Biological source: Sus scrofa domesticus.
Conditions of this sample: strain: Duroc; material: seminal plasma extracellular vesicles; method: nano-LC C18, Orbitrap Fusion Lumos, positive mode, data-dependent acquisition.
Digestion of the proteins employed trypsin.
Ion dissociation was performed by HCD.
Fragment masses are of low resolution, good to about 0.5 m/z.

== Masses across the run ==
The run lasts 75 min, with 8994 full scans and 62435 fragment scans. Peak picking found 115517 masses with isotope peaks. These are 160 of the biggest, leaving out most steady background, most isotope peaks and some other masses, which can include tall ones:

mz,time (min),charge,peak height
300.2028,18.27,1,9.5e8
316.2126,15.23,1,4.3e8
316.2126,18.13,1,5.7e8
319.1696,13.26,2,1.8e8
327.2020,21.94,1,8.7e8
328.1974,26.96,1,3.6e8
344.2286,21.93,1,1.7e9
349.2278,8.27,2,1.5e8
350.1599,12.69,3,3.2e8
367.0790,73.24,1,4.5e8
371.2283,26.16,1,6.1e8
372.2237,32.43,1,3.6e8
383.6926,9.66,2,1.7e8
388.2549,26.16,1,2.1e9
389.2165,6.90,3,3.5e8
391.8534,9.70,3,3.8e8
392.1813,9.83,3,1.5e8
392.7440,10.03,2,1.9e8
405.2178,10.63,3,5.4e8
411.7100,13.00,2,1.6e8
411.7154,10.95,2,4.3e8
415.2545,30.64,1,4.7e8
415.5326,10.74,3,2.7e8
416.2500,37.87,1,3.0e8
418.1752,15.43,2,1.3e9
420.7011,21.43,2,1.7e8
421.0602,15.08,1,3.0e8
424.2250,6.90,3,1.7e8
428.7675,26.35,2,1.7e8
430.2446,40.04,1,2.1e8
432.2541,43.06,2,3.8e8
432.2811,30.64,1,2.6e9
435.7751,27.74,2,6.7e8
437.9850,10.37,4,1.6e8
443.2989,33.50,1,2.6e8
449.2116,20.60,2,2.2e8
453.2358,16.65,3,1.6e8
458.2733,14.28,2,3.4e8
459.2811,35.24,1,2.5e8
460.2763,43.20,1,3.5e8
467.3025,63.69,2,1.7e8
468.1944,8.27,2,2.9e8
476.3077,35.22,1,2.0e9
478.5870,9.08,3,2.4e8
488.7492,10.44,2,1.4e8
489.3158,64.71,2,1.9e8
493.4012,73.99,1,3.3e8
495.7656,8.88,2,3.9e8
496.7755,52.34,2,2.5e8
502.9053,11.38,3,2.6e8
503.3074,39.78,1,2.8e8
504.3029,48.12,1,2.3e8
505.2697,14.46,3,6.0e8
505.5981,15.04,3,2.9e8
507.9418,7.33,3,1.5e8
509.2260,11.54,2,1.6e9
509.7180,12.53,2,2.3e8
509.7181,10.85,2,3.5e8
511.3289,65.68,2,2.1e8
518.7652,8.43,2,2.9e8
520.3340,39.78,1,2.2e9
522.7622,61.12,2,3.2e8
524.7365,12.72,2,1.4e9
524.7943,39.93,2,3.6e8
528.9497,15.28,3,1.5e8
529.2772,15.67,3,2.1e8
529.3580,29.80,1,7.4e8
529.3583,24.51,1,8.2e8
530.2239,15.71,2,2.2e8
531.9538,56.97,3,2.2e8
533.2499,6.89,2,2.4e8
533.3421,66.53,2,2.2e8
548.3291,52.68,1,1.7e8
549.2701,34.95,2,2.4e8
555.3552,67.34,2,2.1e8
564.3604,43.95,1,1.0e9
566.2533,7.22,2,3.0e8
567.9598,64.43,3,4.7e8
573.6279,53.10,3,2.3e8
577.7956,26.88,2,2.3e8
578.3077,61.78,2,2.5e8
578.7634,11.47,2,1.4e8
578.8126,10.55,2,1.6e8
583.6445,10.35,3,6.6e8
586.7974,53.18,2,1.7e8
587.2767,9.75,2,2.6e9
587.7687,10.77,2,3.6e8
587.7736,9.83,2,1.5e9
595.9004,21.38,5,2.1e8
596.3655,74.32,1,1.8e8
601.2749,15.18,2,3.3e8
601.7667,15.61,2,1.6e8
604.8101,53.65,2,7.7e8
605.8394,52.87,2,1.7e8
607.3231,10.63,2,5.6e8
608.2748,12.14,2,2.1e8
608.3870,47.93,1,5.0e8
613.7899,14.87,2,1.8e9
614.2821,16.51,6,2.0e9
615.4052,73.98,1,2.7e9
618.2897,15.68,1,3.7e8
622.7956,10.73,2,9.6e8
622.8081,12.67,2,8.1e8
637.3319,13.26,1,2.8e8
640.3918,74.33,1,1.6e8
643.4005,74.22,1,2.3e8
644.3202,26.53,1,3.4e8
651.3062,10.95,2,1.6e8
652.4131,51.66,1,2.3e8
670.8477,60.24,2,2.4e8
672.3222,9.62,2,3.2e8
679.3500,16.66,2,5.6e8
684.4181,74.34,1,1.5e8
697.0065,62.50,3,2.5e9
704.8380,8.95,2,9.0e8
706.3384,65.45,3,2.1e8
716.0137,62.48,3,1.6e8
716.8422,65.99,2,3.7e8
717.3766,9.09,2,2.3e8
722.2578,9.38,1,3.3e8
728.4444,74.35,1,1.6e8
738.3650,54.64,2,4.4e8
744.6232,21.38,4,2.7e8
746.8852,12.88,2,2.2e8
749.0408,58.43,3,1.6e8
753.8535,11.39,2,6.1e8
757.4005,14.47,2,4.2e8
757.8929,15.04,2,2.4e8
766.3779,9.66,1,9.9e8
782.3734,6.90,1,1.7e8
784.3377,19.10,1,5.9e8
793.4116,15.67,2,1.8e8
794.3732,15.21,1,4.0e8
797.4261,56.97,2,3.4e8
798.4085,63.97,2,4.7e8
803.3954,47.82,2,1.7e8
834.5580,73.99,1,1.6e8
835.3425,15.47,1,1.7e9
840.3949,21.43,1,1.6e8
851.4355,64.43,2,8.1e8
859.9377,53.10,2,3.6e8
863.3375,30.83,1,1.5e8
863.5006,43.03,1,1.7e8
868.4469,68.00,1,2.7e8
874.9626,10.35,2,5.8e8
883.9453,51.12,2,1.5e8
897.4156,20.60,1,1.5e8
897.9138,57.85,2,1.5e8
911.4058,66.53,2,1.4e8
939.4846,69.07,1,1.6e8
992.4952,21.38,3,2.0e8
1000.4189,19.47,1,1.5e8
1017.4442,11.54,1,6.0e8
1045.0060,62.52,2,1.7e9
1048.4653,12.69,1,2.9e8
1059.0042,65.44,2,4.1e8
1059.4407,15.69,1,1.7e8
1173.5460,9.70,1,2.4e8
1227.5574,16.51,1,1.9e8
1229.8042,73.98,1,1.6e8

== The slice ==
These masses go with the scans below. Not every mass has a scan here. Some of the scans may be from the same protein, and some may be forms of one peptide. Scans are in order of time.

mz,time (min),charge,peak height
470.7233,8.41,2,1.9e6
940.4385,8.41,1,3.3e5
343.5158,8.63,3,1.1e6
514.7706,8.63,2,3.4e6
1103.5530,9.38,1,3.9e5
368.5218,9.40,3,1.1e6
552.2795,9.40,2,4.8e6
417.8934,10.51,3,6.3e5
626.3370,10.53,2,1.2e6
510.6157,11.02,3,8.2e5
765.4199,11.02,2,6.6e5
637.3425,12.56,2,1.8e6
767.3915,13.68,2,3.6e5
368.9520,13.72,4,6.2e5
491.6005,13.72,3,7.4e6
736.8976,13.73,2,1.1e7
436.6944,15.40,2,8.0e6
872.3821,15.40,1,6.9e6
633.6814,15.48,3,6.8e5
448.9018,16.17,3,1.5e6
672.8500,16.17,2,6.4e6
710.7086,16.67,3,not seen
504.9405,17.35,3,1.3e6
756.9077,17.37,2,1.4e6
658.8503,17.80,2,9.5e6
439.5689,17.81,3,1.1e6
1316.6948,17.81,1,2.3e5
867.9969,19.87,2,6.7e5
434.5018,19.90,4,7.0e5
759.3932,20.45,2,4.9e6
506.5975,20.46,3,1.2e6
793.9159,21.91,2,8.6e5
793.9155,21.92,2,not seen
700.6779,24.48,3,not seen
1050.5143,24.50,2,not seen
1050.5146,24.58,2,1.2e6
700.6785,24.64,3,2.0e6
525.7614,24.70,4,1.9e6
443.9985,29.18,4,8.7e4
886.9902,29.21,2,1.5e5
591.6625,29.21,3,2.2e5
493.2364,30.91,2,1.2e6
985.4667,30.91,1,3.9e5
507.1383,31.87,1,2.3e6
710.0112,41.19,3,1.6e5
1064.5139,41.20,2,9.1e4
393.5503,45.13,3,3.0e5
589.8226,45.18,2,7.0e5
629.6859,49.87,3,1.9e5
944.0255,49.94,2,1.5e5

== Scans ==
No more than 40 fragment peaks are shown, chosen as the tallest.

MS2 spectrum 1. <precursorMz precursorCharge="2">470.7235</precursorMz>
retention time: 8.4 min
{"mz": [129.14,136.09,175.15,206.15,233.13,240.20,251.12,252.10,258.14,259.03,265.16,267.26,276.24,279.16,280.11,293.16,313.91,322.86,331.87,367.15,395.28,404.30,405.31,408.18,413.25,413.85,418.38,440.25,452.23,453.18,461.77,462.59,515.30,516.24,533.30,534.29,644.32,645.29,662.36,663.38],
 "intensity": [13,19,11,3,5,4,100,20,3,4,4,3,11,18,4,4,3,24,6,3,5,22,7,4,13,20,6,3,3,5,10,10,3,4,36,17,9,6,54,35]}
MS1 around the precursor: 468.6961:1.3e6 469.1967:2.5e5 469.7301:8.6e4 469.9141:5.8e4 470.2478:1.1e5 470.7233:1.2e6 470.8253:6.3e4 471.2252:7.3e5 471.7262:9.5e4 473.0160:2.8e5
Assignment: DYEEKTR
Confidence in the match: 0.99
Lower-ranked matches: none
From: Ezrin (EZR, A0A4X1VVJ4)
Marked peaks: 136.09 = imm. Y | 175.15 = y1+ | 251.12 = a2+ | 267.26 = y4++ | 276.24 = y2+ | 279.16 = b2+ | 322.86 = y5-H2O++ | 331.87 = y5++ | 404.30 = y3+ | 405.31 = y3+ isotope | 408.18 = b3+ | 413.25 = y6++ | 461.77 = precursor-H2O++ | 515.30 = y4-H2O+ | 516.24 = y4-NH3+ | 533.30 = y4+ | 534.29 = y4+ isotope | 644.32 = y5-H2O+ | 662.36 = y5+

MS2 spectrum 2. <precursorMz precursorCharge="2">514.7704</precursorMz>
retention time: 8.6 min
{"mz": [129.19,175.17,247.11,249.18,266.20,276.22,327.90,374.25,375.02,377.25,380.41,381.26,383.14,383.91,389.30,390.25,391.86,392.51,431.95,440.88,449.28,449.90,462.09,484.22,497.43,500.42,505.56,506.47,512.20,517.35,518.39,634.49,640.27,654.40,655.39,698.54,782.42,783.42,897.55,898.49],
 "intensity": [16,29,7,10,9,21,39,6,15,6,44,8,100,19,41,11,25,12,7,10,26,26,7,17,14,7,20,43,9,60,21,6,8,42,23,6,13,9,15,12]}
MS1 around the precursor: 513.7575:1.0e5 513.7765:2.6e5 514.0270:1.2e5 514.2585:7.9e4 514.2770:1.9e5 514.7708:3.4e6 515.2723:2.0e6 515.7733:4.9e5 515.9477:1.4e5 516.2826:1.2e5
Assignment: MDQHKLTR
Confidence in the match: 0.99
Lower-ranked matches: none
From: Ezrin (EZR, A0A4X1VVJ4)
Marked peaks: 175.17 = y1+ | 247.11 = b2+ | 276.22 = y2+ | 327.90 = y5++ | 375.02 = b3+ | 377.25 = b6++ | 389.30 = y3+ | 390.25 = y3+ isotope | 391.86 = y6++ | 449.28 = y7++ | 484.22 = a4+ | 500.42 = y4-NH3+ | 512.20 = b4+ | 517.35 = y4+ | 518.39 = y4+ isotope | 640.27 = b5+ | 654.40 = y5+ | 655.39 = y5+ isotope | 782.42 = y6+ | 783.42 = y6+ isotope | 897.55 = y7+

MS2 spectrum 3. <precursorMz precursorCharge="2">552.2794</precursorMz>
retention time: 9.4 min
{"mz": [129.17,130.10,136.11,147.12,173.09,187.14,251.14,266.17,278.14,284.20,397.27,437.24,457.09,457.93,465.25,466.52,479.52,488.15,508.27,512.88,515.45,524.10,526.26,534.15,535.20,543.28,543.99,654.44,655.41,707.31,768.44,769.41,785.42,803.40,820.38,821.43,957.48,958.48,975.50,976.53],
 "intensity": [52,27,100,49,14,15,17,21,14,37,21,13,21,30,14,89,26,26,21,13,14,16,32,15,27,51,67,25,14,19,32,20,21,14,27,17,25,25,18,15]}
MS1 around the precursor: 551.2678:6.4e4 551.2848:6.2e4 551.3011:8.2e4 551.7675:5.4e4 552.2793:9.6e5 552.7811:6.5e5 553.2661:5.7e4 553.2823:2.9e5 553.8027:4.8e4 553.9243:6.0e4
Assignment: GDYNKELHK
Confidence in the match: 0.85
Lower-ranked matches: GDYNKEIHK, probability 0.10
These differ only by I and L, which have the same mass.
From: Ezrin (EZR, A0A4X1VVJ4)
Marked peaks, assuming the first: 129.17 = y1-H2O+ | 136.11 = imm. Y | 147.12 = y1+ | 173.09 = b2+ | 266.17 = y2-H2O+ | 284.20 = y2+ | 397.27 = y3+ | 466.52 = y7++ | 508.27 = y4-H2O+ | 526.26 = y4+ | 543.28 = precursor-H2O++ | 654.44 = y5+ | 707.31 = b6+ | 768.44 = y6+ | 769.41 = y6+ isotope | 803.40 = b7-NH3+ | 820.38 = b7+ | 821.43 = b7+ isotope | 957.48 = b8+

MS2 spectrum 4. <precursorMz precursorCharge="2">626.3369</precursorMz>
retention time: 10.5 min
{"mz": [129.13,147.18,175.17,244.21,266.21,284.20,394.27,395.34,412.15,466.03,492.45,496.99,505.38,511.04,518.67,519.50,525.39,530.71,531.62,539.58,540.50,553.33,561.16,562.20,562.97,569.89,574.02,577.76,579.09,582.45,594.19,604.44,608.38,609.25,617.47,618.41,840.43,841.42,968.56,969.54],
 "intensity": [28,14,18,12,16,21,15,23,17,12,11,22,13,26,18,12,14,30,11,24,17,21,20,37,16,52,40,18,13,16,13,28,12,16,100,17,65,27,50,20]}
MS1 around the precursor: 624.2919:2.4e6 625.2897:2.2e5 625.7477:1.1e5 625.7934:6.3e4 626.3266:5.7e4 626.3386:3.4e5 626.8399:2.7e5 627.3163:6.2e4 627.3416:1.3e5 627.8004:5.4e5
Assignment: IPQRVMDQHK
Confidence in the match: 0.99
Lower-ranked matches: none
From: Ezrin (EZR, A0A4X1VVJ4)
Marked peaks: 129.13 = y1-H2O+ | 147.18 = y1+ | 266.21 = y2-H2O+ | 284.20 = y2+ | 394.27 = y3-H2O+ | 412.15 = y3+ | 569.89 = y9++ | 594.19 = b5+ | 617.47 = precursor-H2O++ | 840.43 = b7+ | 841.42 = b7+ isotope | 968.56 = b8+ | 969.54 = b8+ isotope

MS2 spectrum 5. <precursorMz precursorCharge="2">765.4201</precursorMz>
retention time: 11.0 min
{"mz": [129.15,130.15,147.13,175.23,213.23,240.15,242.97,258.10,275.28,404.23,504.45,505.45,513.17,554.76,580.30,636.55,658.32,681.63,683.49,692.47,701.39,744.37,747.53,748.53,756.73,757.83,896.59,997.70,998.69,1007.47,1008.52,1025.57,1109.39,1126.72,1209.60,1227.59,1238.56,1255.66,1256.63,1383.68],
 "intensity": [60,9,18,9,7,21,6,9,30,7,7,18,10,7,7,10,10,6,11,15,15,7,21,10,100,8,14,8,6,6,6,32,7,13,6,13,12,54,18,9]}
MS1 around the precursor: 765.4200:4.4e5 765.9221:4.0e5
Assignment: QLERQQLETEKK
Confidence in the match: 0.99
Lower-ranked matches: none
From: Ezrin (EZR, A0A4X1VVJ4)
Marked peaks: 129.15 = y1-H2O+ | 147.13 = y1+ | 275.28 = y2+ | 404.23 = y3+ | 504.45 = b8-H2O++ | 505.45 = y4+ | 580.30 = y9++ | 692.47 = b11++ or y11-H2O++ | 701.39 = y11++ | 747.53 = y6+ | 748.53 = y6+ isotope | 756.73 = precursor-H2O++ | 896.59 = b7+ | 997.70 = a8+ | 1007.47 = b8-H2O+ | 1008.52 = b8-NH3+ | 1025.57 = b8+ | 1126.72 = b9+ | 1255.66 = b10+ | 1256.63 = b10+ isotope | 1383.68 = b11+

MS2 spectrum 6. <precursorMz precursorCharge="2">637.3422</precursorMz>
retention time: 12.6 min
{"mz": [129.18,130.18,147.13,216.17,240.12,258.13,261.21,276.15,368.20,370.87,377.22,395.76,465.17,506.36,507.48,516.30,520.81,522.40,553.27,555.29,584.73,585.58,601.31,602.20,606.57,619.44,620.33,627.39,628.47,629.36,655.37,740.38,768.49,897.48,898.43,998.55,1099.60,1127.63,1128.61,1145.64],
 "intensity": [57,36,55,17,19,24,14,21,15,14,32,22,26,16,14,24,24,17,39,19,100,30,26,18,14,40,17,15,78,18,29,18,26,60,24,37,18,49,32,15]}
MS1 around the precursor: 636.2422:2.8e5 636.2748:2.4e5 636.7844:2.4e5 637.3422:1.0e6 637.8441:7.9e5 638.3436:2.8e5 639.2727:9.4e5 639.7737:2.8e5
Assignment: LERQQLETEK
Confidence in the match: 0.99
Lower-ranked matches: none
From: Ezrin (EZR, A0A4X1VVJ4)
Marked peaks: 129.18 = y1-H2O+ | 147.13 = y1+ | 258.13 = y2-H2O+ | 276.15 = y2+ | 377.22 = y3+ | 506.36 = y4+ | 516.30 = y8++ | 601.31 = y5-H2O+ | 619.44 = y5+ | 620.33 = y5+ isotope | 627.39 = a5+ | 628.47 = precursor-H2O++ | 655.37 = b5+ | 768.49 = b6+ | 897.48 = b7+ | 898.43 = b7+ isotope | 998.55 = b8+ | 1099.60 = a9+ | 1127.63 = b9+ | 1128.61 = b9+ isotope

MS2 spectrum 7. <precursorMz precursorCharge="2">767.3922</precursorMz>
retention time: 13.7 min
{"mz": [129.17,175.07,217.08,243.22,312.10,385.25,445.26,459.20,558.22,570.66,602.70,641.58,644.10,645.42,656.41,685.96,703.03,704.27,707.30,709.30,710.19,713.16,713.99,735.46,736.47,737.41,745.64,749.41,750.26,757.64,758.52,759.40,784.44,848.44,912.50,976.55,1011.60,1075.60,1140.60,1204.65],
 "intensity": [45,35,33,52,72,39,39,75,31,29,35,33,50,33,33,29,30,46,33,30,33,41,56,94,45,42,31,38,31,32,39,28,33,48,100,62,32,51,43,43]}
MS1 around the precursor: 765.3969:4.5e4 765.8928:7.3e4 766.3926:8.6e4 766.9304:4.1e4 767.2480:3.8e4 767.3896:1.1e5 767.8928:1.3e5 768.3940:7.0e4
Assignment: DTIEVQQM[+15.9949]KAQAR
Confidence in the match: 0.99
Lower-ranked matches: none
From: Ezrin (EZR, A0A4X1VVJ4) (or a close relative)
Marked peaks: 175.07 = y1+ | 217.08 = b2+ | 312.10 = b3-H2O+ | 445.26 = y4+ | 459.20 = b4+ | 558.22 = b5+ | 758.52 = precursor-H2O++ | 848.44 = y7+ | 976.55 = y8+ | 1075.60 = y9+ | 1204.65 = y10+

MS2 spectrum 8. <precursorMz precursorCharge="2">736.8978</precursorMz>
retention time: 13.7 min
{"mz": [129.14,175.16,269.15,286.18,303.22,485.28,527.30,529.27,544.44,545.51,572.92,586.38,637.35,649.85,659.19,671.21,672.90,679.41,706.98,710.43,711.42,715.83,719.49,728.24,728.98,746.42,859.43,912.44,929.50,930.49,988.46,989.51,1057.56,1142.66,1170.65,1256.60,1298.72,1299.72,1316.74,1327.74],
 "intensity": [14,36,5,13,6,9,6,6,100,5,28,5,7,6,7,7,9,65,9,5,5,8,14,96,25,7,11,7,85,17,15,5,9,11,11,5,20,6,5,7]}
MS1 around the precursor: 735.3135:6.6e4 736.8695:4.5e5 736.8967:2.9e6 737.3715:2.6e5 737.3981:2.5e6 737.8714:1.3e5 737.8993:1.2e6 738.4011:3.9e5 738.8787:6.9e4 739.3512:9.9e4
Assignment: KAERELSDQIQR
Confidence in the match: 0.99
Lower-ranked matches: none
From: Ezrin (EZR, A0A4X1VVJ4)
Marked peaks: 175.16 = y1+ | 286.18 = y2-NH3+ | 303.22 = y2+ | 485.28 = b4+ | 527.30 = y4-NH3+ | 529.27 = b9++ | 544.44 = y4+ | 545.51 = y4+ isotope | 572.92 = y9++ | 586.38 = a5+ | 637.35 = y10++ | 649.85 = b11++ | 672.90 = y11++ | 710.43 = b6-NH3+ | 728.24 = precursor-H2O++ | 746.42 = y6+ | 859.43 = y7+ | 912.44 = b8-NH3+ | 929.50 = b8+ | 930.49 = b8+ isotope | 988.46 = y8+ | 989.51 = y8+ isotope | 1057.56 = b9+ | 1142.66 = a10+ | 1170.65 = b10+ | 1256.60 = y10-NH3+ | 1298.72 = b11+ | 1299.72 = b11+ isotope | 1327.74 = y11-NH3+

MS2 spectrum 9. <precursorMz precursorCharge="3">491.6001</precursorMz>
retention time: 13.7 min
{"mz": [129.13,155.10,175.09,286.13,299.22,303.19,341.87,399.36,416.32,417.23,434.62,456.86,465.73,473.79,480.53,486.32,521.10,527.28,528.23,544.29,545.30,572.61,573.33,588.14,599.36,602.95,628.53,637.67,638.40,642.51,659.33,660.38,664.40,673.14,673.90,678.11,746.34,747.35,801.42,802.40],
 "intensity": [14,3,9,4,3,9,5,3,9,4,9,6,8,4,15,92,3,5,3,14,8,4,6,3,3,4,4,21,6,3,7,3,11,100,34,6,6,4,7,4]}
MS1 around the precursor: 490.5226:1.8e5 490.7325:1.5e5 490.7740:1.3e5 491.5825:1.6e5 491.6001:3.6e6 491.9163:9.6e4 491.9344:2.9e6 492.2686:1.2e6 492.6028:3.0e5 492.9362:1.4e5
The same neutral mass as scan 8, in a different charge state and at about the same time. The peaks in common include scan 8's y1+, y2+, y4+, y6+, y10++ and y11++.
Assignment: KAERELSDQIQR
Confidence in the match: 0.99
Lower-ranked matches: none
From: Ezrin (EZR, A0A4X1VVJ4)
Marked peaks: 175.09 = y1+ | 286.13 = y2-NH3+ | 303.19 = y2+ | 416.32 = y3+ | 417.23 = y3+ isotope | 465.73 = b8++ | 527.28 = y4-NH3+ | 544.29 = y4+ | 637.67 = y10++ | 659.33 = y5+ | 660.38 = y5+ isotope | 673.14 = y11++ | 746.34 = y6+

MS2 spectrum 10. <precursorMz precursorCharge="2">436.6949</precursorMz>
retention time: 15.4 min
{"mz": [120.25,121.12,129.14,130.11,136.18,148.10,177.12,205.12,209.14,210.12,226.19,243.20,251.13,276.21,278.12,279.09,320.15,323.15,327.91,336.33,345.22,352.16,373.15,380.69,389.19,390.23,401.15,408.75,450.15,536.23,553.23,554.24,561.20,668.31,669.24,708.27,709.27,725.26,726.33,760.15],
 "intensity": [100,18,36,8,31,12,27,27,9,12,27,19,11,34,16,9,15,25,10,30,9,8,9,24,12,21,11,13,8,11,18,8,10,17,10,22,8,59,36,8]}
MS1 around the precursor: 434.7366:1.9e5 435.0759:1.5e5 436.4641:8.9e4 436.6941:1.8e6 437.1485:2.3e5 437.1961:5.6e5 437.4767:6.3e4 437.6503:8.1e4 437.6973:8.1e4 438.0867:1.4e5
Assignment: FGDYNKE
Confidence in the match: 0.99
Lower-ranked matches: none
From: Ezrin (EZR, A0A4X1VVJ4)
Marked peaks: 136.18 = imm. Y | 148.10 = y1+ | 177.12 = a2+ | 205.12 = b2+ | 276.21 = y2+ | 320.15 = b3+ | 373.15 = y3-NH3+ | 390.23 = y3+ | 536.23 = y4-NH3+ | 553.23 = y4+ | 554.24 = y4+ isotope | 668.31 = y5+ | 708.27 = b6-NH3+ or y6-NH3+ | 725.26 = y6+ | 726.33 = y6+ isotope

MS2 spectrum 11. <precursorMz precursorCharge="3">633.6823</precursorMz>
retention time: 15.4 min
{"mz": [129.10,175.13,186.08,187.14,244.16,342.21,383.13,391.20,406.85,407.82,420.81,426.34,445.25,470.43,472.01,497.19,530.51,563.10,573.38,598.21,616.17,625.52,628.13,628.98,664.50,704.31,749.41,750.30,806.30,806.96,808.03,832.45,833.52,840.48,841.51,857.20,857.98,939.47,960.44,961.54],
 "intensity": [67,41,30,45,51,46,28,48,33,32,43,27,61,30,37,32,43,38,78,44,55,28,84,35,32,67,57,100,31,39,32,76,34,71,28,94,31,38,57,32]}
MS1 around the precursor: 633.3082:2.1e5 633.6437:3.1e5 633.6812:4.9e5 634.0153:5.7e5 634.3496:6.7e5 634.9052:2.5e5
Assignment: RKPDTIEVQQMKAQAR
Confidence in the match: 0.99
Lower-ranked matches: none
From: Ezrin (EZR, A0A4X1VVJ4) (or a close relative)
Marked peaks: 129.10 = a1+ | 175.13 = y1+ | 420.81 = b7++ | 445.25 = y4+ | 470.43 = b8++ | 497.19 = b4+ | 530.51 = y9++ | 573.38 = y5+ | 598.21 = b10++ or b5+ | 704.31 = y6+ | 832.45 = y7+ | 833.52 = y7+ isotope | 840.48 = b7+ | 841.51 = b7+ isotope | 939.47 = b8+ | 960.44 = y8+ | 961.54 = y8+ isotope

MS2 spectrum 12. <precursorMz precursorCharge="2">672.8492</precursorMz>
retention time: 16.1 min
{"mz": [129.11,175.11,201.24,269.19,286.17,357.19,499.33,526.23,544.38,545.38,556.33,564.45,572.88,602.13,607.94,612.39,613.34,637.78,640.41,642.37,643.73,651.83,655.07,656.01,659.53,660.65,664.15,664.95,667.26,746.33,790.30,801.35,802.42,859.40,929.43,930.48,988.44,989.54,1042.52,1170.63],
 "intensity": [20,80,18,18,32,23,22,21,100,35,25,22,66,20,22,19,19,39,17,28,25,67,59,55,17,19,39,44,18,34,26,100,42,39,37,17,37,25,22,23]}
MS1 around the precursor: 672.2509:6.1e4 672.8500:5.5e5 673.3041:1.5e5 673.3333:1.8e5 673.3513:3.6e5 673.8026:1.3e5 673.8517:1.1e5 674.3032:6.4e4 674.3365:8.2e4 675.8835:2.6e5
Against scan 9, this peptide measures about 128.09 Da lighter. Recurring here: scan 9's y1+, y4+, y5+, y6+ and y10++.
Assignment: AERELSDQIQR
Confidence in the match: 0.99
Lower-ranked matches: none
From: Ezrin (EZR, A0A4X1VVJ4)
Marked peaks: 175.11 = y1+ | 201.24 = b2+ | 286.17 = y2-NH3+ | 357.19 = b3+ | 526.23 = y4-H2O+ | 544.38 = y4+ | 545.38 = y4+ isotope | 572.88 = y9++ | 637.78 = y10++ | 642.37 = y5-NH3+ | 659.53 = y5+ | 664.15 = precursor-H2O++ | 746.33 = y6+ | 801.35 = b7+ | 802.42 = b7+ isotope | 859.40 = y7+ | 929.43 = b8+ | 930.48 = b8+ isotope | 988.44 = y8+ | 989.54 = y8+ isotope | 1042.52 = b9+ | 1170.63 = b10+

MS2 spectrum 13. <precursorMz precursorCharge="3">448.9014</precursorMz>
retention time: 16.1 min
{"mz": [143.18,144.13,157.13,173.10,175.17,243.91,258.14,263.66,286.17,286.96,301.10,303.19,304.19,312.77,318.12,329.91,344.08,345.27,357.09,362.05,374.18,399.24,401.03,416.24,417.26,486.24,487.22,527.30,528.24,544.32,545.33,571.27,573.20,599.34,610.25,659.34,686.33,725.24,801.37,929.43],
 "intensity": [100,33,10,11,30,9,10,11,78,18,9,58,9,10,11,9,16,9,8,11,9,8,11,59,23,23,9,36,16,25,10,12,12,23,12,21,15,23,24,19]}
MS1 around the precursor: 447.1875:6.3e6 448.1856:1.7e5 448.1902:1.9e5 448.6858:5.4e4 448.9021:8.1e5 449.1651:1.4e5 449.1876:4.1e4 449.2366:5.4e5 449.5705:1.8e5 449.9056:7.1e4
Same neutral mass as scan 12, at another charge and at about the same time. The peaks in common include scan 12's b3+, b7+, b8+, y1+, y4+, y5+ and y9++.
Assignment: AERELSDQIQR
Confidence in the match: 0.99
Lower-ranked matches: none
From: Ezrin (EZR, A0A4X1VVJ4)
Marked peaks: 157.13 = y1-H2O+ | 173.10 = a2+ | 175.17 = y1+ | 243.91 = b4++ | 286.17 = y2-NH3+ | 303.19 = y2+ | 357.09 = b3+ | 374.18 = y6++ | 399.24 = y3-NH3+ | 416.24 = y3+ | 417.26 = y3+ isotope | 486.24 = b4+ | 487.22 = b4+ isotope | 527.30 = y4-NH3+ | 528.24 = y4-NH3+ isotope | 544.32 = y4+ | 545.33 = y4+ isotope | 573.20 = y9++ | 599.34 = b5+ | 659.34 = y5+ | 686.33 = b6+ | 801.37 = b7+ | 929.43 = b8+

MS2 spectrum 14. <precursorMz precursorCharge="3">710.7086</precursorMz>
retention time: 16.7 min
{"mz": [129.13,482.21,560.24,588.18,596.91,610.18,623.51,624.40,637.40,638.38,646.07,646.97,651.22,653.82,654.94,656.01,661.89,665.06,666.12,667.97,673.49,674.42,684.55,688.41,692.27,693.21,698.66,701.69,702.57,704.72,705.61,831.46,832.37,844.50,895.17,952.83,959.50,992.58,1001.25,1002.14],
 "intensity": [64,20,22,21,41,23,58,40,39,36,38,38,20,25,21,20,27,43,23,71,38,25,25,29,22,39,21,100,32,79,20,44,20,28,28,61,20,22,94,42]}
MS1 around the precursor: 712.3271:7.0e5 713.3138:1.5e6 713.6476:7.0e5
Assignment: KPDTIEVQQMKAQAREEK isolated at M+1
Confidence in the match: 0.98
Lower-ranked matches: none
From: Ezrin (EZR, A0A4X1VVJ4) (or a close relative)
Marked peaks: 129.13 = y1-H2O+ | 610.18 = y10++ | 661.89 = b17+++ or y17-H2O+++ | 667.97 = y17+++ | 684.55 = b6+ | 704.72 = precursor-H2O+++ | 831.46 = y7+ | 832.37 = y7+ isotope | 844.50 = y14++ | 895.17 = y15++ | 952.83 = y16++ | 959.50 = y8+ | 1001.25 = y17++

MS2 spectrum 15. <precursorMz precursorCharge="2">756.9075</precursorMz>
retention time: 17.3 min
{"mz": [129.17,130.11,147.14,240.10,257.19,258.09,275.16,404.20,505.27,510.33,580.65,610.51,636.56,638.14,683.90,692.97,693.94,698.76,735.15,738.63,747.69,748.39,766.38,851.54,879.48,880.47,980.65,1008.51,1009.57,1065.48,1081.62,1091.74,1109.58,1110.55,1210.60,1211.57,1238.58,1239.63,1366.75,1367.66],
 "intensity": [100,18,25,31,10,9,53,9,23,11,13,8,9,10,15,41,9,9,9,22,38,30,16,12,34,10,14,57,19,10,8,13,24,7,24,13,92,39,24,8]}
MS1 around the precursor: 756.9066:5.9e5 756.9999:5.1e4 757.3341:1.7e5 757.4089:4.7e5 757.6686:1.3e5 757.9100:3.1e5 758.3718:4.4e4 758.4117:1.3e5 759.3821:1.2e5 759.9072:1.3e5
Relative to scan 5, this peptide measures about 17.03 Da lighter. Recurring here: that scan's y1+, y2+, y3+, y4+ and y9++. Shifted by that mass: that scan's b7+ to 879.48, b8+ to 1008.51, b9+ to 1109.58, b10+ to 1238.58, b11+ to 1366.75.
Assignment: [-17.0265]-QLERQQLETEKK
Confidence in the match: 0.99
Lower-ranked matches: none
From: Ezrin (EZR, A0A4X1VVJ4)
Marked peaks: 129.17 = y1-H2O+ | 147.14 = y1+ | 257.19 = y2-H2O+ | 275.16 = y2+ | 404.20 = y3+ | 505.27 = y4+ | 510.33 = b4+ | 580.65 = y9++ | 683.90 = b11++ | 747.69 = precursor-H2O++ | 766.38 = b6+ | 879.48 = b7+ | 880.47 = b7+ isotope | 1008.51 = b8+ | 1009.57 = b8+ isotope | 1109.58 = b9+ | 1110.55 = b9+ isotope | 1210.60 = a10+ | 1238.58 = b10+ | 1239.63 = b10+ isotope | 1366.75 = b11+ | 1367.66 = b11+ isotope

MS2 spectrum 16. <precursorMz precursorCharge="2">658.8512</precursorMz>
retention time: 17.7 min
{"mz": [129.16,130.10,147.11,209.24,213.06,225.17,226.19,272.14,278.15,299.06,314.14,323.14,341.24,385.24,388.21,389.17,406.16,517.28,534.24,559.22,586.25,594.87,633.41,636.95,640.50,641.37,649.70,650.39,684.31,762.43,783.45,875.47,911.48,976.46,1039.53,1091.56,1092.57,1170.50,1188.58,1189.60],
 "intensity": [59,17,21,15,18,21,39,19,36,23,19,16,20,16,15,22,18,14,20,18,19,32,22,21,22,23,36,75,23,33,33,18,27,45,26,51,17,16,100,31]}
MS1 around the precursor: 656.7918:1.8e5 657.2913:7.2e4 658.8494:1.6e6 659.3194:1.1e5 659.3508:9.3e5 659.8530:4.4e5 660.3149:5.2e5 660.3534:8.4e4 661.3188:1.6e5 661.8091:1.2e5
Assignment: KPDTIEVQQMK
Confidence in the match: 0.99
Lower-ranked matches: none
From: Ezrin (EZR, A0A4X1VVJ4) (or a close relative)
Marked peaks: 129.16 = y1-H2O+ | 147.11 = y1+ | 209.24 = b2-NH3+ | 226.19 = b2+ | 278.15 = y2+ | 323.14 = b3-H2O+ | 341.24 = b3+ | 388.21 = y3-H2O+ | 389.17 = y3-NH3+ | 406.16 = y3+ | 517.28 = y4-NH3+ | 534.24 = y4+ | 594.87 = y10++ | 633.41 = y5+ | 649.70 = precursor-H2O++ | 684.31 = b6+ | 762.43 = y6+ | 783.45 = b7+ | 875.47 = y7+ | 911.48 = b8+ | 976.46 = y8+ | 1039.53 = b9+ | 1091.56 = y9+ | 1092.57 = y9+ isotope | 1170.50 = b10+ | 1188.58 = y10+ | 1189.60 = y10+ isotope

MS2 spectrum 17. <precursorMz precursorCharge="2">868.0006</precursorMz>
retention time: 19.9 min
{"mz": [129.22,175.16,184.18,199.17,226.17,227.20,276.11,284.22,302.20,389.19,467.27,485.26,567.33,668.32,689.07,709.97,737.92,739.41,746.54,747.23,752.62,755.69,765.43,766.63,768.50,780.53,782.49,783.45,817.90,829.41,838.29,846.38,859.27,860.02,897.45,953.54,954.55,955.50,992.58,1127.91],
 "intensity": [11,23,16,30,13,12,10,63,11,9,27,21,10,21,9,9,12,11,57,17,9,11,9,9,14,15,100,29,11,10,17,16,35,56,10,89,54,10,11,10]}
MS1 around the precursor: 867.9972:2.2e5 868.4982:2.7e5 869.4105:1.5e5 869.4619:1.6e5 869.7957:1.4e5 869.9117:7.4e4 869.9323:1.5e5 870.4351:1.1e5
Compared with scan 2, this peptide measures about 706.46 Da heavier. The peaks in common include scan 2's y1+, y2+, y3+, y6+ and y7+. Moved by the same mass: scan 2's b2+ to 953.54 (b8+ here).
Assignment: LIPQRVMDQHKLTR
Confidence in the match: 0.99
Lower-ranked matches: none
From: Ezrin (EZR, A0A4X1VVJ4)
Marked peaks: 175.16 = y1+ | 199.17 = a2+ | 227.20 = b2+ | 276.11 = y2+ | 389.19 = y3+ | 765.43 = y6-NH3+ | 782.49 = y6+ | 783.45 = y6+ isotope | 859.27 = precursor-H2O++ | 897.45 = y7+ | 953.54 = b8+ | 954.55 = b8+ isotope

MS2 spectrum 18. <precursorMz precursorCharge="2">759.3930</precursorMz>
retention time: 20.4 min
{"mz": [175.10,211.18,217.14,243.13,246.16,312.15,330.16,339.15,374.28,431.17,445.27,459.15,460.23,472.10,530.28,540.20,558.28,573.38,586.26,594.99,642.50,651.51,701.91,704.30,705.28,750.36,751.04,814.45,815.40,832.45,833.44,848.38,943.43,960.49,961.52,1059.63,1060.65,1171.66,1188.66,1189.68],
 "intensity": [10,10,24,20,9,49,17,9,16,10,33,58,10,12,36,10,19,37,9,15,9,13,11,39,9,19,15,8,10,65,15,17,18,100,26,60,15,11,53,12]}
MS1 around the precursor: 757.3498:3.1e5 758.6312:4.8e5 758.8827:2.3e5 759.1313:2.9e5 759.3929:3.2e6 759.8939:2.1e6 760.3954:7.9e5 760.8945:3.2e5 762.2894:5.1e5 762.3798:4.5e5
Relative to scan 7, this peptide measures about 16.00 Da lighter. Shared peaks include that scan's b2+, b4+, b5+, y1+ and y4+. Shifted by that mass: scan 7's y7+ to 832.45, y8+ to 960.49, y9+ to 1059.63, y10+ to 1188.66.
Assignment: DTIEVQQMKAQAR
Confidence in the match: 0.99
Lower-ranked matches: none
From: Ezrin (EZR, A0A4X1VVJ4) (or a close relative)
Marked peaks: 175.10 = y1+ | 217.14 = b2+ | 246.16 = y2+ | 312.15 = b3-H2O+ | 330.16 = b3+ | 374.28 = y3+ | 431.17 = a4+ | 445.27 = y4+ | 459.15 = b4+ | 460.23 = b4+ isotope | 530.28 = y9++ or a5+ | 540.20 = b5-H2O+ | 558.28 = b5+ | 573.38 = y5+ | 594.99 = y10++ | 642.50 = y11-H2O++ | 651.51 = y11++ | 701.91 = y12++ | 704.30 = y6+ | 705.28 = y6+ isotope | 750.36 = precursor-H2O++ | 814.45 = b7+ | 815.40 = y7-NH3+ | 832.45 = y7+ | 833.44 = y7+ isotope | 943.43 = y8-NH3+ | 960.49 = y8+ | 961.52 = y8+ isotope | 1059.63 = y9+ | 1060.65 = y9+ isotope | 1171.66 = y10-NH3+ | 1188.66 = y10+ | 1189.68 = y10+ isotope

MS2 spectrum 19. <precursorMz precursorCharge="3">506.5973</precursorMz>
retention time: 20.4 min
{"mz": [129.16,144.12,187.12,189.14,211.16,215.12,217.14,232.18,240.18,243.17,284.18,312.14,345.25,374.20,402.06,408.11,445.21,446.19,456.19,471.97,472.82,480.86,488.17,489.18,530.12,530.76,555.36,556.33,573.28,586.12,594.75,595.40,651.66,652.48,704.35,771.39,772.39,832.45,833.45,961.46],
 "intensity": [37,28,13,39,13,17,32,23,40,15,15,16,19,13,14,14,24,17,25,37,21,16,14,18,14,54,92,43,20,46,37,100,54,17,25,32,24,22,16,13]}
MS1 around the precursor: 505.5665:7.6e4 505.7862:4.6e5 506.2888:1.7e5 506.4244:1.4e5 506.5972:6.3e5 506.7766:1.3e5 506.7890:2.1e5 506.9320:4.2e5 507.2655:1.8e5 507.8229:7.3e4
The same neutral mass as scan 18, at another charge and at about the same time. Recurring here: that scan's b2+, y3+, y4+, y5+, y6+, y7+, y10++ and y11++.
Assignment: DTIEVQQMKAQAR
Confidence in the match: 0.99
Lower-ranked matches: none
From: Ezrin (EZR, A0A4X1VVJ4) (or a close relative)
Marked peaks: 189.14 = a2+ | 217.14 = b2+ | 312.14 = b3-H2O+ | 374.20 = y3+ | 445.21 = y4+ | 480.86 = y8++ | 530.76 = y9++ | 555.36 = y5-H2O+ | 556.33 = y5-H2O+ isotope | 573.28 = y5+ | 594.75 = y10++ | 651.66 = y11++ | 704.35 = y6+ | 832.45 = y7+

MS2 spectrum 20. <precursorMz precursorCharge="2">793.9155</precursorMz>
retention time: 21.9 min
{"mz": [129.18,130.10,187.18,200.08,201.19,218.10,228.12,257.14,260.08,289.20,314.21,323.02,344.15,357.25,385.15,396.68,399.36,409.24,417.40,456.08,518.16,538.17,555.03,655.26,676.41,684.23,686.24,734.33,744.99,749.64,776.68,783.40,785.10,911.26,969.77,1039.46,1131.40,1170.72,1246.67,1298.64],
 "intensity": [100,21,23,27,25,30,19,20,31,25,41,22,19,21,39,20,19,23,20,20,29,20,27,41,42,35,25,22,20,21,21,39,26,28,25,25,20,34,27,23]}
Relative to scan 16, this peptide measures about 270.13 Da heavier. Shared peaks include that scan's b6+, b7+, b8+, b9+ and b10+. Shifted by that mass: that scan's y1+ to 417.40 (y4+ here), y3+ to 676.41 (y6+ here), y8+ to 1246.67 (y11+ here).
Assignment: KPDTIEVQQMKAQA
Confidence in the match: 0.99
Lower-ranked matches: none
From: Ezrin (EZR, A0A4X1VVJ4) (or a close relative)
Marked peaks: 200.08 = y2-H2O+ | 218.10 = y2+ | 289.20 = y3+ | 323.02 = b3-H2O+ | 399.36 = y4-H2O+ | 417.40 = y4+ | 538.17 = b5-NH3+ | 676.41 = y6+ | 684.23 = b6+ | 749.64 = b13++ | 783.40 = b7+ | 785.10 = precursor-H2O++ | 911.26 = b8+ | 1039.46 = b9+ | 1170.72 = b10+ | 1246.67 = y11+ | 1298.64 = b11+

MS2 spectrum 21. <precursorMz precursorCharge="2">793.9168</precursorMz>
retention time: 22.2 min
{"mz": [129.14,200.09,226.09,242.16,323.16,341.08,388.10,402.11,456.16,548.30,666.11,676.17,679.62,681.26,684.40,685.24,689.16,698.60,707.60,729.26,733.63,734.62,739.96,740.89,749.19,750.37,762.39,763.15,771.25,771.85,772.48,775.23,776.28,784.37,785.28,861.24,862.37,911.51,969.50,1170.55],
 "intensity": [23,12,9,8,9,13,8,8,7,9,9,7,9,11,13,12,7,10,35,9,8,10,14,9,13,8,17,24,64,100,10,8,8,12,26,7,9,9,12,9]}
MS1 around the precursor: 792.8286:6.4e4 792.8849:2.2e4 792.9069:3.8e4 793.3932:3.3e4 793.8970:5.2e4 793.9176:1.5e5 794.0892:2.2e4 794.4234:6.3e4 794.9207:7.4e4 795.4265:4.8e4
Same precursor as scan 20 and at about the same time. Shared peaks include that scan's b6+, b8+ and b10+.
Assignment: KPDTIEVQQMKAQA
Confidence in the match: 0.99
Lower-ranked matches: none
From: Ezrin (EZR, A0A4X1VVJ4) (or a close relative)
Marked peaks: 200.09 = y2-H2O+ | 226.09 = b2+ | 323.16 = b3-H2O+ | 341.08 = b3+ | 456.16 = b8++ | 548.30 = y5+ | 681.26 = y12++ | 684.40 = b6+ | 911.51 = b8+ | 1170.55 = b10+

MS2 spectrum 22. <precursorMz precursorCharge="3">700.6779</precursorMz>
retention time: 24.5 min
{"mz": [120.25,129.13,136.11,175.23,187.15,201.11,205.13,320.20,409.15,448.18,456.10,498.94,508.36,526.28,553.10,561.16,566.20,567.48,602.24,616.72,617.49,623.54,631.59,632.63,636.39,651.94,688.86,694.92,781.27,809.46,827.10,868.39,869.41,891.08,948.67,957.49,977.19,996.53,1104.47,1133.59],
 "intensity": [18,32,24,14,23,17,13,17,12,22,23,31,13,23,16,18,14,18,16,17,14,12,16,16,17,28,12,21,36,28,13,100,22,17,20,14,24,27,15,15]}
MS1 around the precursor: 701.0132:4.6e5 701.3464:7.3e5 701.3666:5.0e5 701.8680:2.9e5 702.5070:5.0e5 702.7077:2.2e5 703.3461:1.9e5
Assignment: FGDYNKELHKSGYLGSER
Confidence in the match: 0.99
Lower-ranked matches: none
From: Ezrin (EZR, A0A4X1VVJ4)
Marked peaks: 136.11 = imm. Y | 175.23 = y1+ | 187.15 = b2-H2O+ | 205.13 = b2+ | 320.20 = b3+ | 448.18 = y4+ | 498.94 = y9++ | 553.10 = b9++ | 561.16 = y5+ | 567.48 = y10++ | 616.72 = b10++ | 694.92 = precursor-H2O+++ | 781.27 = y7+ | 809.46 = y14++ | 827.10 = b14++ | 868.39 = y8+ | 869.41 = y8+ isotope | 891.08 = y15++ | 948.67 = y16++ | 977.19 = y17++ | 996.53 = y9+ | 1104.47 = b9+ | 1133.59 = y10+

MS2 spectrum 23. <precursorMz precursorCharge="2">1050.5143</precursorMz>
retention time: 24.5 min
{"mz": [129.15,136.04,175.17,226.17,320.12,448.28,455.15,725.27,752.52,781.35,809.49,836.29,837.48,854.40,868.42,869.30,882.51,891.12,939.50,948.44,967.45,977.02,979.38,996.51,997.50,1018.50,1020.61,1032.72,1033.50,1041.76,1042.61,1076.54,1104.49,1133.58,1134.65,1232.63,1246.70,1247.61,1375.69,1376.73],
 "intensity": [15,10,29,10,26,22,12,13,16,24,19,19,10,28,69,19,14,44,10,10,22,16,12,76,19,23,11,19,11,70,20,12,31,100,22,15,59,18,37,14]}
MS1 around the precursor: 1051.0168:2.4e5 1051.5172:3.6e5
The same neutral mass as scan 22, at another charge and at about the same time. Shared peaks include that scan's y7+, y8+, y9+, y10+, y14++, y15++, y16++ and y17++.
Assignment: FGDYNKELHKSGYLGSER
Confidence in the match: 0.99
Lower-ranked matches: none
From: Ezrin (EZR, A0A4X1VVJ4)
Marked peaks: 136.04 = imm. Y | 175.17 = y1+ | 320.12 = b3+ | 448.28 = y4+ | 455.15 = a4+ | 725.27 = b6+ | 752.52 = y13++ | 781.35 = y7+ | 809.49 = y14++ | 836.29 = b7-H2O+ | 837.48 = b7-H2O+ isotope | 854.40 = b7+ | 868.42 = y8+ | 869.30 = y8+ isotope | 891.12 = y15++ | 939.50 = a8+ | 948.44 = y16++ | 967.45 = b8+ | 977.02 = y17++ | 996.51 = y9+ | 997.50 = y9+ isotope | 1041.76 = precursor-H2O++ | 1076.54 = a9+ | 1104.49 = b9+ | 1133.58 = y10+ | 1134.65 = y10+ isotope | 1232.63 = b10+ | 1246.70 = y11+ | 1247.61 = y11+ isotope | 1375.69 = y12+

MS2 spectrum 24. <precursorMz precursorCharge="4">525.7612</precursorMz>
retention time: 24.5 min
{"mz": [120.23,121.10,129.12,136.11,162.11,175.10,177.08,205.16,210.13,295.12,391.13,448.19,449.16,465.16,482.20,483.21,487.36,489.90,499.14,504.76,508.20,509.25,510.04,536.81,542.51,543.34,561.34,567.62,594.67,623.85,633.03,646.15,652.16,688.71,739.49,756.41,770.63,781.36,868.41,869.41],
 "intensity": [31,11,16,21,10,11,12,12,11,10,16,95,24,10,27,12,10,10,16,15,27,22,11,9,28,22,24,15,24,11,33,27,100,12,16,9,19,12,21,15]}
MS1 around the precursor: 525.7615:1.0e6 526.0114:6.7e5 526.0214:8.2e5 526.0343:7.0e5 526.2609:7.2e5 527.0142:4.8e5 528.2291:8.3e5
Same neutral mass as scan 23, in a different charge state and at about the same time. The peaks in common include that scan's y1+, y4+, y7+ and y8+.
Assignment: FGDYNKELHKSGYLGSER
Confidence in the match: 0.99
Lower-ranked matches: none
From: Ezrin (EZR, A0A4X1VVJ4)
Marked peaks: 120.23 = imm. F | 136.11 = imm. Y | 175.10 = y1+ | 177.08 = a2+ | 205.16 = b2+ | 391.13 = y3+ | 448.19 = y4+ | 449.16 = y4+ isotope | 465.16 = b4-H2O+ | 489.90 = y9-H2O++ | 561.34 = y5+ | 567.62 = y10++ | 623.85 = y11++ | 633.03 = y16+++ | 688.71 = b12++ or y12++ | 770.63 = b13++ | 781.36 = y7+ | 868.41 = y8+ | 869.41 = y8+ isotope

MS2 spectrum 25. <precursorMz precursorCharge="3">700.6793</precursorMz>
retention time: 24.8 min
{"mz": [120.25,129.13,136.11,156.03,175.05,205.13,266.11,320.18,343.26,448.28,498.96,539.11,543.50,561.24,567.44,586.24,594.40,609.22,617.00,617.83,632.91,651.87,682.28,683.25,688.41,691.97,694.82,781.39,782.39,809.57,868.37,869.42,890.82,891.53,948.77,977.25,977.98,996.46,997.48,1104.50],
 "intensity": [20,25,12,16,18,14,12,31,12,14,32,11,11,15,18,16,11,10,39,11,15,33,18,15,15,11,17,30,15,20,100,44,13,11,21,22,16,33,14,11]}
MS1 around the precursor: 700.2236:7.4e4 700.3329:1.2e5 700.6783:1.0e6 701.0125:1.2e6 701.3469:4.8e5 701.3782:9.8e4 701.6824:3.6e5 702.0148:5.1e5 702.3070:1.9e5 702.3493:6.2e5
The same neutral mass as scan 24, at another charge and at about the same time. Recurring here: that scan's b2+, y1+, y4+, y5+, y7+, y8+, y10++ and y16+++.
Assignment: FGDYNKELHKSGYLGSER
Confidence in the match: 0.99
Lower-ranked matches: none
From: Ezrin (EZR, A0A4X1VVJ4)
Marked peaks: 136.11 = imm. Y | 175.05 = y1+ | 205.13 = b2+ | 320.18 = b3+ | 448.28 = y4+ | 498.96 = y9++ | 561.24 = y5+ | 567.44 = y10++ | 594.40 = y15+++ | 617.00 = b10++ | 632.91 = y16+++ | 688.41 = y12++ | 694.82 = precursor-H2O+++ | 781.39 = y7+ | 782.39 = y7+ isotope | 809.57 = y14++ | 868.37 = y8+ | 869.42 = y8+ isotope | 890.82 = y15++ | 948.77 = y16++ | 977.25 = y17++ | 996.46 = y9+ | 997.48 = y9+ isotope | 1104.50 = b9+

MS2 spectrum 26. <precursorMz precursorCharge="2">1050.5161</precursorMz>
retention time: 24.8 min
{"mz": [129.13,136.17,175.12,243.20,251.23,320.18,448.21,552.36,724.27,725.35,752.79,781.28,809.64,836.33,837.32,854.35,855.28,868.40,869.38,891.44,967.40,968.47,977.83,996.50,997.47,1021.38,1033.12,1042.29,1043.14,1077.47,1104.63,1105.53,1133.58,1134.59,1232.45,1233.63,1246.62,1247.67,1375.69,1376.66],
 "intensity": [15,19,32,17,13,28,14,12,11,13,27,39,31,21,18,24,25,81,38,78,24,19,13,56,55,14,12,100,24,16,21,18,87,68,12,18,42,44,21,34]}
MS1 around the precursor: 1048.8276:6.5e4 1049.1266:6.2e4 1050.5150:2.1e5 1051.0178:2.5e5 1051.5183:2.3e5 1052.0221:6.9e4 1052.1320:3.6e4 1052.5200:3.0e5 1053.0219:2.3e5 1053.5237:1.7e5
Same neutral mass as scan 25, at another charge and at about the same time. Shared peaks include scan 25's b3+, b9+, y1+, y4+, y7+, y8+, y9+ and y14++.
Assignment: FGDYNKELHKSGYLGSER
Confidence in the match: 0.99
Lower-ranked matches: none
From: Ezrin (EZR, A0A4X1VVJ4)
Marked peaks: 136.17 = imm. Y | 175.12 = y1+ | 320.18 = b3+ | 448.21 = y4+ | 724.27 = y6+ | 725.35 = b6+ | 781.28 = y7+ | 809.64 = y14++ | 836.33 = b7-H2O+ | 854.35 = b7+ | 868.40 = y8+ | 869.38 = y8+ isotope | 891.44 = y15++ | 967.40 = b8+ | 968.47 = b8+ isotope | 996.50 = y9+ | 1104.63 = b9+ | 1105.53 = b9+ isotope | 1133.58 = y10+ | 1134.59 = y10+ isotope | 1246.62 = y11+ | 1375.69 = y12+ | 1376.66 = b12+

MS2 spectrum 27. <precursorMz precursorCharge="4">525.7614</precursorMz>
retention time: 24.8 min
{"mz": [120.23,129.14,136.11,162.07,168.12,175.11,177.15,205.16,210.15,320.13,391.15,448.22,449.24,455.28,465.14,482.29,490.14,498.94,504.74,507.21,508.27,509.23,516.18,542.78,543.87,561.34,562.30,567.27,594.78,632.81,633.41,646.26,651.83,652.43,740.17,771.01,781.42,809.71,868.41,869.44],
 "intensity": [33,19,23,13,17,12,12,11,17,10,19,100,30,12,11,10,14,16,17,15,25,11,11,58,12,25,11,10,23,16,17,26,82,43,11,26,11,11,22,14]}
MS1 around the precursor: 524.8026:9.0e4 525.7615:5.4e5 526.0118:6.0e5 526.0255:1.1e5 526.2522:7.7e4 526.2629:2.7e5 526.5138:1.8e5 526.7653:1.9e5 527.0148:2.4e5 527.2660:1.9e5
Same neutral mass as scan 25, in a different charge state and at about the same time. Shared peaks include scan 25's y4+, y5+, y7+, y8+, y9++, y10++, y14++ and y16+++.
Assignment: FGDYNKELHKSGYLGSER
Confidence in the match: 0.99
Lower-ranked matches: none
From: Ezrin (EZR, A0A4X1VVJ4)
Marked peaks: 120.23 = imm. F | 136.11 = imm. Y | 175.11 = y1+ | 177.15 = a2+ | 205.16 = b2+ | 320.13 = b3+ | 391.15 = y3+ | 448.22 = y4+ | 449.24 = y4+ isotope | 465.14 = b4-H2O+ | 498.94 = y9++ | 561.34 = y5+ | 562.30 = y5+ isotope | 567.27 = y10++ | 632.81 = y16+++ | 781.42 = y7+ | 809.71 = y14++ | 868.41 = y8+ | 869.44 = y8+ isotope

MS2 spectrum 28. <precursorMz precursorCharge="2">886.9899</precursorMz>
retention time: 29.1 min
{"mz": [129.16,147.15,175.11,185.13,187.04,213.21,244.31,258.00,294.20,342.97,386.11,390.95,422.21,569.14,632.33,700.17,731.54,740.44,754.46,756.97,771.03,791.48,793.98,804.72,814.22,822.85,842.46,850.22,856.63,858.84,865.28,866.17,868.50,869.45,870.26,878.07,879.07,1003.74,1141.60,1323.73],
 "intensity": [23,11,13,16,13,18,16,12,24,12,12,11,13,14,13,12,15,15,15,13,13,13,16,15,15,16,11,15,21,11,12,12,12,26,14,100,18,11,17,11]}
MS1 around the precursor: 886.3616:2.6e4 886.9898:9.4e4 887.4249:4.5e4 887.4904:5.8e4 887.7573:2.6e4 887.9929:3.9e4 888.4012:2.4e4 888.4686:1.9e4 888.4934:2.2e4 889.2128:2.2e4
Assignment: VSAQEVRKENPLQFK
Confidence in the match: 0.99
Lower-ranked matches: none
From: Ezrin (EZR, A0A4X1VVJ4)
Marked peaks: 129.16 = y1-H2O+ | 147.15 = y1+ | 187.04 = b2+ | 258.00 = b3+ | 294.20 = y2+ | 386.11 = b4+ | 422.21 = y3+ | 632.33 = y5+ | 740.44 = b13++ | 793.98 = y13++ | 814.22 = b14++ | 878.07 = precursor-H2O++ | 1003.74 = y8+ | 1141.60 = b10+ | 1323.73 = a12+

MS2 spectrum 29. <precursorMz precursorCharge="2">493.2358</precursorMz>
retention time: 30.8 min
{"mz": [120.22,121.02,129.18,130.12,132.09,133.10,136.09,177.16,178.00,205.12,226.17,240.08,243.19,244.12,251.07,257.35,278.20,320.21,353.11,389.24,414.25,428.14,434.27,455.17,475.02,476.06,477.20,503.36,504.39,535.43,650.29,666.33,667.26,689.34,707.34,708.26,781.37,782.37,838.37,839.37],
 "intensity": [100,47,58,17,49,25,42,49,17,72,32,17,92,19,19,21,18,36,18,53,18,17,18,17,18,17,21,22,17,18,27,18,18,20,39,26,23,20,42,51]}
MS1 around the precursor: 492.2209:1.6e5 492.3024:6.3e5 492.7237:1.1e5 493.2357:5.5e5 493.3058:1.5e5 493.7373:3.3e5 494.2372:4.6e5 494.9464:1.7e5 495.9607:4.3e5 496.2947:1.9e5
Against scan 10, the neutral mass is about 113.08 Da heavier. The peaks in common include that scan's b2+ and b3+. Moved by the same mass: that scan's y2+ to 389.24 (y3+ here), y3+ to 503.36 (y4+ here), y4+ to 666.33 (y5+ here), y5+ to 781.37 (y6+ here), y6+ to 838.37 (y7+ here).
Assignment: FGDYNKEL
Confidence in the match: 0.99
Lower-ranked matches: none
From: Ezrin (EZR, A0A4X1VVJ4)
Marked peaks: 132.09 = y1+ | 136.09 = imm. Y | 177.16 = a2+ | 205.12 = b2+ | 320.21 = b3+ | 389.24 = y3+ | 455.17 = a4+ | 503.36 = y4+ | 666.33 = y5+ | 707.34 = b6-H2O+ | 781.37 = y6+ | 838.37 = y7+

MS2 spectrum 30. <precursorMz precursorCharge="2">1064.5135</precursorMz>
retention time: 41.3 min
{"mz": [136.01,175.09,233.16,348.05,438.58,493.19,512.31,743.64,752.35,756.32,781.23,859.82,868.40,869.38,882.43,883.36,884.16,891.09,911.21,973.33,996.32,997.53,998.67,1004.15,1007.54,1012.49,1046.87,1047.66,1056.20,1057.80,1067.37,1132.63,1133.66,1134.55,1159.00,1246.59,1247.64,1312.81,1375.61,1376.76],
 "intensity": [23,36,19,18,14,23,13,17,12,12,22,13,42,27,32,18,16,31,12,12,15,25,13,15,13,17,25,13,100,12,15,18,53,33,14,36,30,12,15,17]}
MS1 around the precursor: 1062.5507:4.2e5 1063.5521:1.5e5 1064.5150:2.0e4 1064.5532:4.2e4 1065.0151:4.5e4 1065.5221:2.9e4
Compared with scan 26, the neutral mass is about 27.99 Da heavier. Shared peaks include that scan's y1+, y7+, y8+, y9+, y10+, y11+, y12+ and y15++. Shifted by that mass: that scan's b3+ to 348.05, b7+ to 882.43, b9+ to 1132.63.
Assignment: [+27.9949]-FGDYNKELHKSGYLGSER
Confidence in the match: 0.85
Lower-ranked matches: none of these, probability 0.15
From: Ezrin (EZR, A0A4X1VVJ4)
Marked peaks: 136.01 = imm. Y | 175.09 = y1+ | 233.16 = b2+ | 348.05 = b3+ | 493.19 = b4-H2O+ | 752.35 = y13++ | 781.23 = y7+ | 868.40 = y8+ | 869.38 = y8+ isotope | 882.43 = b7+ | 883.36 = b7+ isotope | 891.09 = y15++ | 996.32 = y9+ | 1132.63 = b9+ | 1133.66 = y10+ | 1134.55 = y10+ isotope | 1246.59 = y11+ | 1247.64 = y11+ isotope | 1375.61 = y12+

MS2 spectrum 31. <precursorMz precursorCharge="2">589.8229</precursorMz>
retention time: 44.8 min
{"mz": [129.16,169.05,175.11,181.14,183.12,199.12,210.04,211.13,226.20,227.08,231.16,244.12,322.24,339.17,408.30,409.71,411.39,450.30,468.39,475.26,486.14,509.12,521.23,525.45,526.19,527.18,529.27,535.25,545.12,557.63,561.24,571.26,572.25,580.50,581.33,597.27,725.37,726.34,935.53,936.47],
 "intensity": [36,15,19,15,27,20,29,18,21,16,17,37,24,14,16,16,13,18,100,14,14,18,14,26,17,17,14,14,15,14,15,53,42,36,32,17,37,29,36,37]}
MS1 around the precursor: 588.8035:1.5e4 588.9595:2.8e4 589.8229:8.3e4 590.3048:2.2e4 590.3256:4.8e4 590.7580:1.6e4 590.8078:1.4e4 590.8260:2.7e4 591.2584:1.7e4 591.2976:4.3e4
Assignment: ENPLQFKFR
Confidence in the match: 0.99
Lower-ranked matches: none
From: Ezrin (EZR, A0A4X1VVJ4)
Marked peaks: 175.11 = y1+ | 226.20 = b2-H2O+ | 244.12 = b2+ | 322.24 = y2+ | 450.30 = y3+ | 468.39 = y7++ | 525.45 = y8++ | 580.50 = precursor-H2O++ | 597.27 = y4+ | 725.37 = y5+ | 935.53 = y7+

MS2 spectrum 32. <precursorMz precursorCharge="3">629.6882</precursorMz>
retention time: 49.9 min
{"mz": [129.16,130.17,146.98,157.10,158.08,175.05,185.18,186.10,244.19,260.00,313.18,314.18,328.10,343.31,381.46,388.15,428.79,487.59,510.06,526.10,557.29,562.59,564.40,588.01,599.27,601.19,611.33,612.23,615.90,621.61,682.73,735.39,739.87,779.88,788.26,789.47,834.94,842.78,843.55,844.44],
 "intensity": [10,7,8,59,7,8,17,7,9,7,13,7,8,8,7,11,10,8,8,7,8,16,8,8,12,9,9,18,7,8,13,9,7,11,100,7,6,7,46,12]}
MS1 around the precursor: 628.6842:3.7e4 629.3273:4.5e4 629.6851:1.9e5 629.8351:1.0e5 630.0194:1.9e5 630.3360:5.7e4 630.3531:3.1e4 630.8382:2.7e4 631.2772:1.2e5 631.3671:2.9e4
Assignment: AIQPNTTGKQLFDQVVK
Confidence in the match: 0.85
Lower-ranked matches: none of these, probability 0.15
From: Ezrin (EZR, A0A4X1VVJ4) (or a close relative)
Marked peaks: 129.16 = y1-H2O+ | 146.98 = y1+ | 157.10 = a2+ | 185.18 = b2+ | 313.18 = b3+ | 388.15 = y10+++ | 682.73 = y12++ | 735.39 = y6+ | 788.26 = y14++

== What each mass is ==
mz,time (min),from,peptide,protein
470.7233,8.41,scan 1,DYEEKTR,EZR
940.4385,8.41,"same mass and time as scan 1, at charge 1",DYEEKTR,EZR
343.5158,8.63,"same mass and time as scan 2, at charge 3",MDQHKLTR,EZR
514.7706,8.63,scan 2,MDQHKLTR,EZR
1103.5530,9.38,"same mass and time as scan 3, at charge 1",GDYNKELHK,EZR
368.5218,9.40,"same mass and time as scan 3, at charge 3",GDYNKELHK,EZR
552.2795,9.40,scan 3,GDYNKELHK,EZR
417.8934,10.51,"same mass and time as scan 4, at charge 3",IPQRVMDQHK,EZR
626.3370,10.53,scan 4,IPQRVMDQHK,EZR
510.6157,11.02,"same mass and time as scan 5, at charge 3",QLERQQLETEKK,EZR
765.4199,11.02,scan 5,QLERQQLETEKK,EZR
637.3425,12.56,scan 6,LERQQLETEK,EZR
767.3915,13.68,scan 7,DTIEVQQM[+15.9949]KAQAR,EZR (or a close relative)
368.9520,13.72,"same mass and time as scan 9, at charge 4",KAERELSDQIQR,EZR
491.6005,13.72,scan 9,KAERELSDQIQR,EZR
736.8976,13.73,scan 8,KAERELSDQIQR,EZR
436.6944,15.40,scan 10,FGDYNKE,EZR
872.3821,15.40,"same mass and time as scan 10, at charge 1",FGDYNKE,EZR
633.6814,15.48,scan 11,RKPDTIEVQQMKAQAR,EZR (or a close relative)
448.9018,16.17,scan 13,AERELSDQIQR,EZR
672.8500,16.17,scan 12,AERELSDQIQR,EZR
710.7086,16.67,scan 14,KPDTIEVQQMKAQAREEK isolated at M+1,EZR (or a close relative)
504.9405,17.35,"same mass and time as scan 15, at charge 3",[-17.0265]-QLERQQLETEKK,EZR
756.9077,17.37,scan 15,[-17.0265]-QLERQQLETEKK,EZR
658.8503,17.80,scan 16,KPDTIEVQQMK,EZR (or a close relative)
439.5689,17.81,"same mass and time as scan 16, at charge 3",KPDTIEVQQMK,EZR (or a close relative)
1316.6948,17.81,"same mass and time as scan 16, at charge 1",KPDTIEVQQMK,EZR (or a close relative)
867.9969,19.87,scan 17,LIPQRVMDQHKLTR,EZR
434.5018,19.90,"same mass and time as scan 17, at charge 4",LIPQRVMDQHKLTR,EZR
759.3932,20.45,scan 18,DTIEVQQMKAQAR,EZR (or a close relative)
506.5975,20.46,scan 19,DTIEVQQMKAQAR,EZR (or a close relative)
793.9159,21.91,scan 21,KPDTIEVQQMKAQA,EZR (or a close relative)
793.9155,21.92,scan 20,KPDTIEVQQMKAQA,EZR (or a close relative)
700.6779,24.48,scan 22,FGDYNKELHKSGYLGSER,EZR
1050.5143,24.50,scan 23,FGDYNKELHKSGYLGSER,EZR
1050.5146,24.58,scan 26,FGDYNKELHKSGYLGSER,EZR
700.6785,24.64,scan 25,FGDYNKELHKSGYLGSER,EZR
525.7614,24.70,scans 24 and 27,FGDYNKELHKSGYLGSER,EZR
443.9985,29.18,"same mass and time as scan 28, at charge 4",VSAQEVRKENPLQFK,EZR
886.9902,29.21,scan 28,VSAQEVRKENPLQFK,EZR
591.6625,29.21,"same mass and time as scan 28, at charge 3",VSAQEVRKENPLQFK,EZR
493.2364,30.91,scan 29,FGDYNKEL,EZR
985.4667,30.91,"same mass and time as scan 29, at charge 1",FGDYNKEL,EZR
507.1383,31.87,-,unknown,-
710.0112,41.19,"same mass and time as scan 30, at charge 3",[+27.9949]-FGDYNKELHKSGYLGSER,EZR
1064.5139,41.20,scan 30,[+27.9949]-FGDYNKELHKSGYLGSER,EZR
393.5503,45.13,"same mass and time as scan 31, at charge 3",ENPLQFKFR,EZR
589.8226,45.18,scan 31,ENPLQFKFR,EZR
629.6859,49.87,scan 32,AIQPNTTGKQLFDQVVK,EZR (or a close relative)
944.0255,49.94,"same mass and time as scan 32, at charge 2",AIQPNTTGKQLFDQVVK,EZR (or a close relative)

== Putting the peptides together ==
- Scans 1, 2, 3, 4, 5, 6, 7, 8, 9, 10, 11, 12, 13, 14, 15, 16, 17, 18, 19, 20, 21, 22, 23, 24, 25, 26, 27, 28, 29, 30, 31 and 32: 20 peptides of Ezrin (EZR, A0A4X1VVJ4). These scans cover residues 19-35, 65-81, 134-165, 295-313, 317-328 and 353-371 of its 585 residues. 6 of the peptides could also come from a close relative.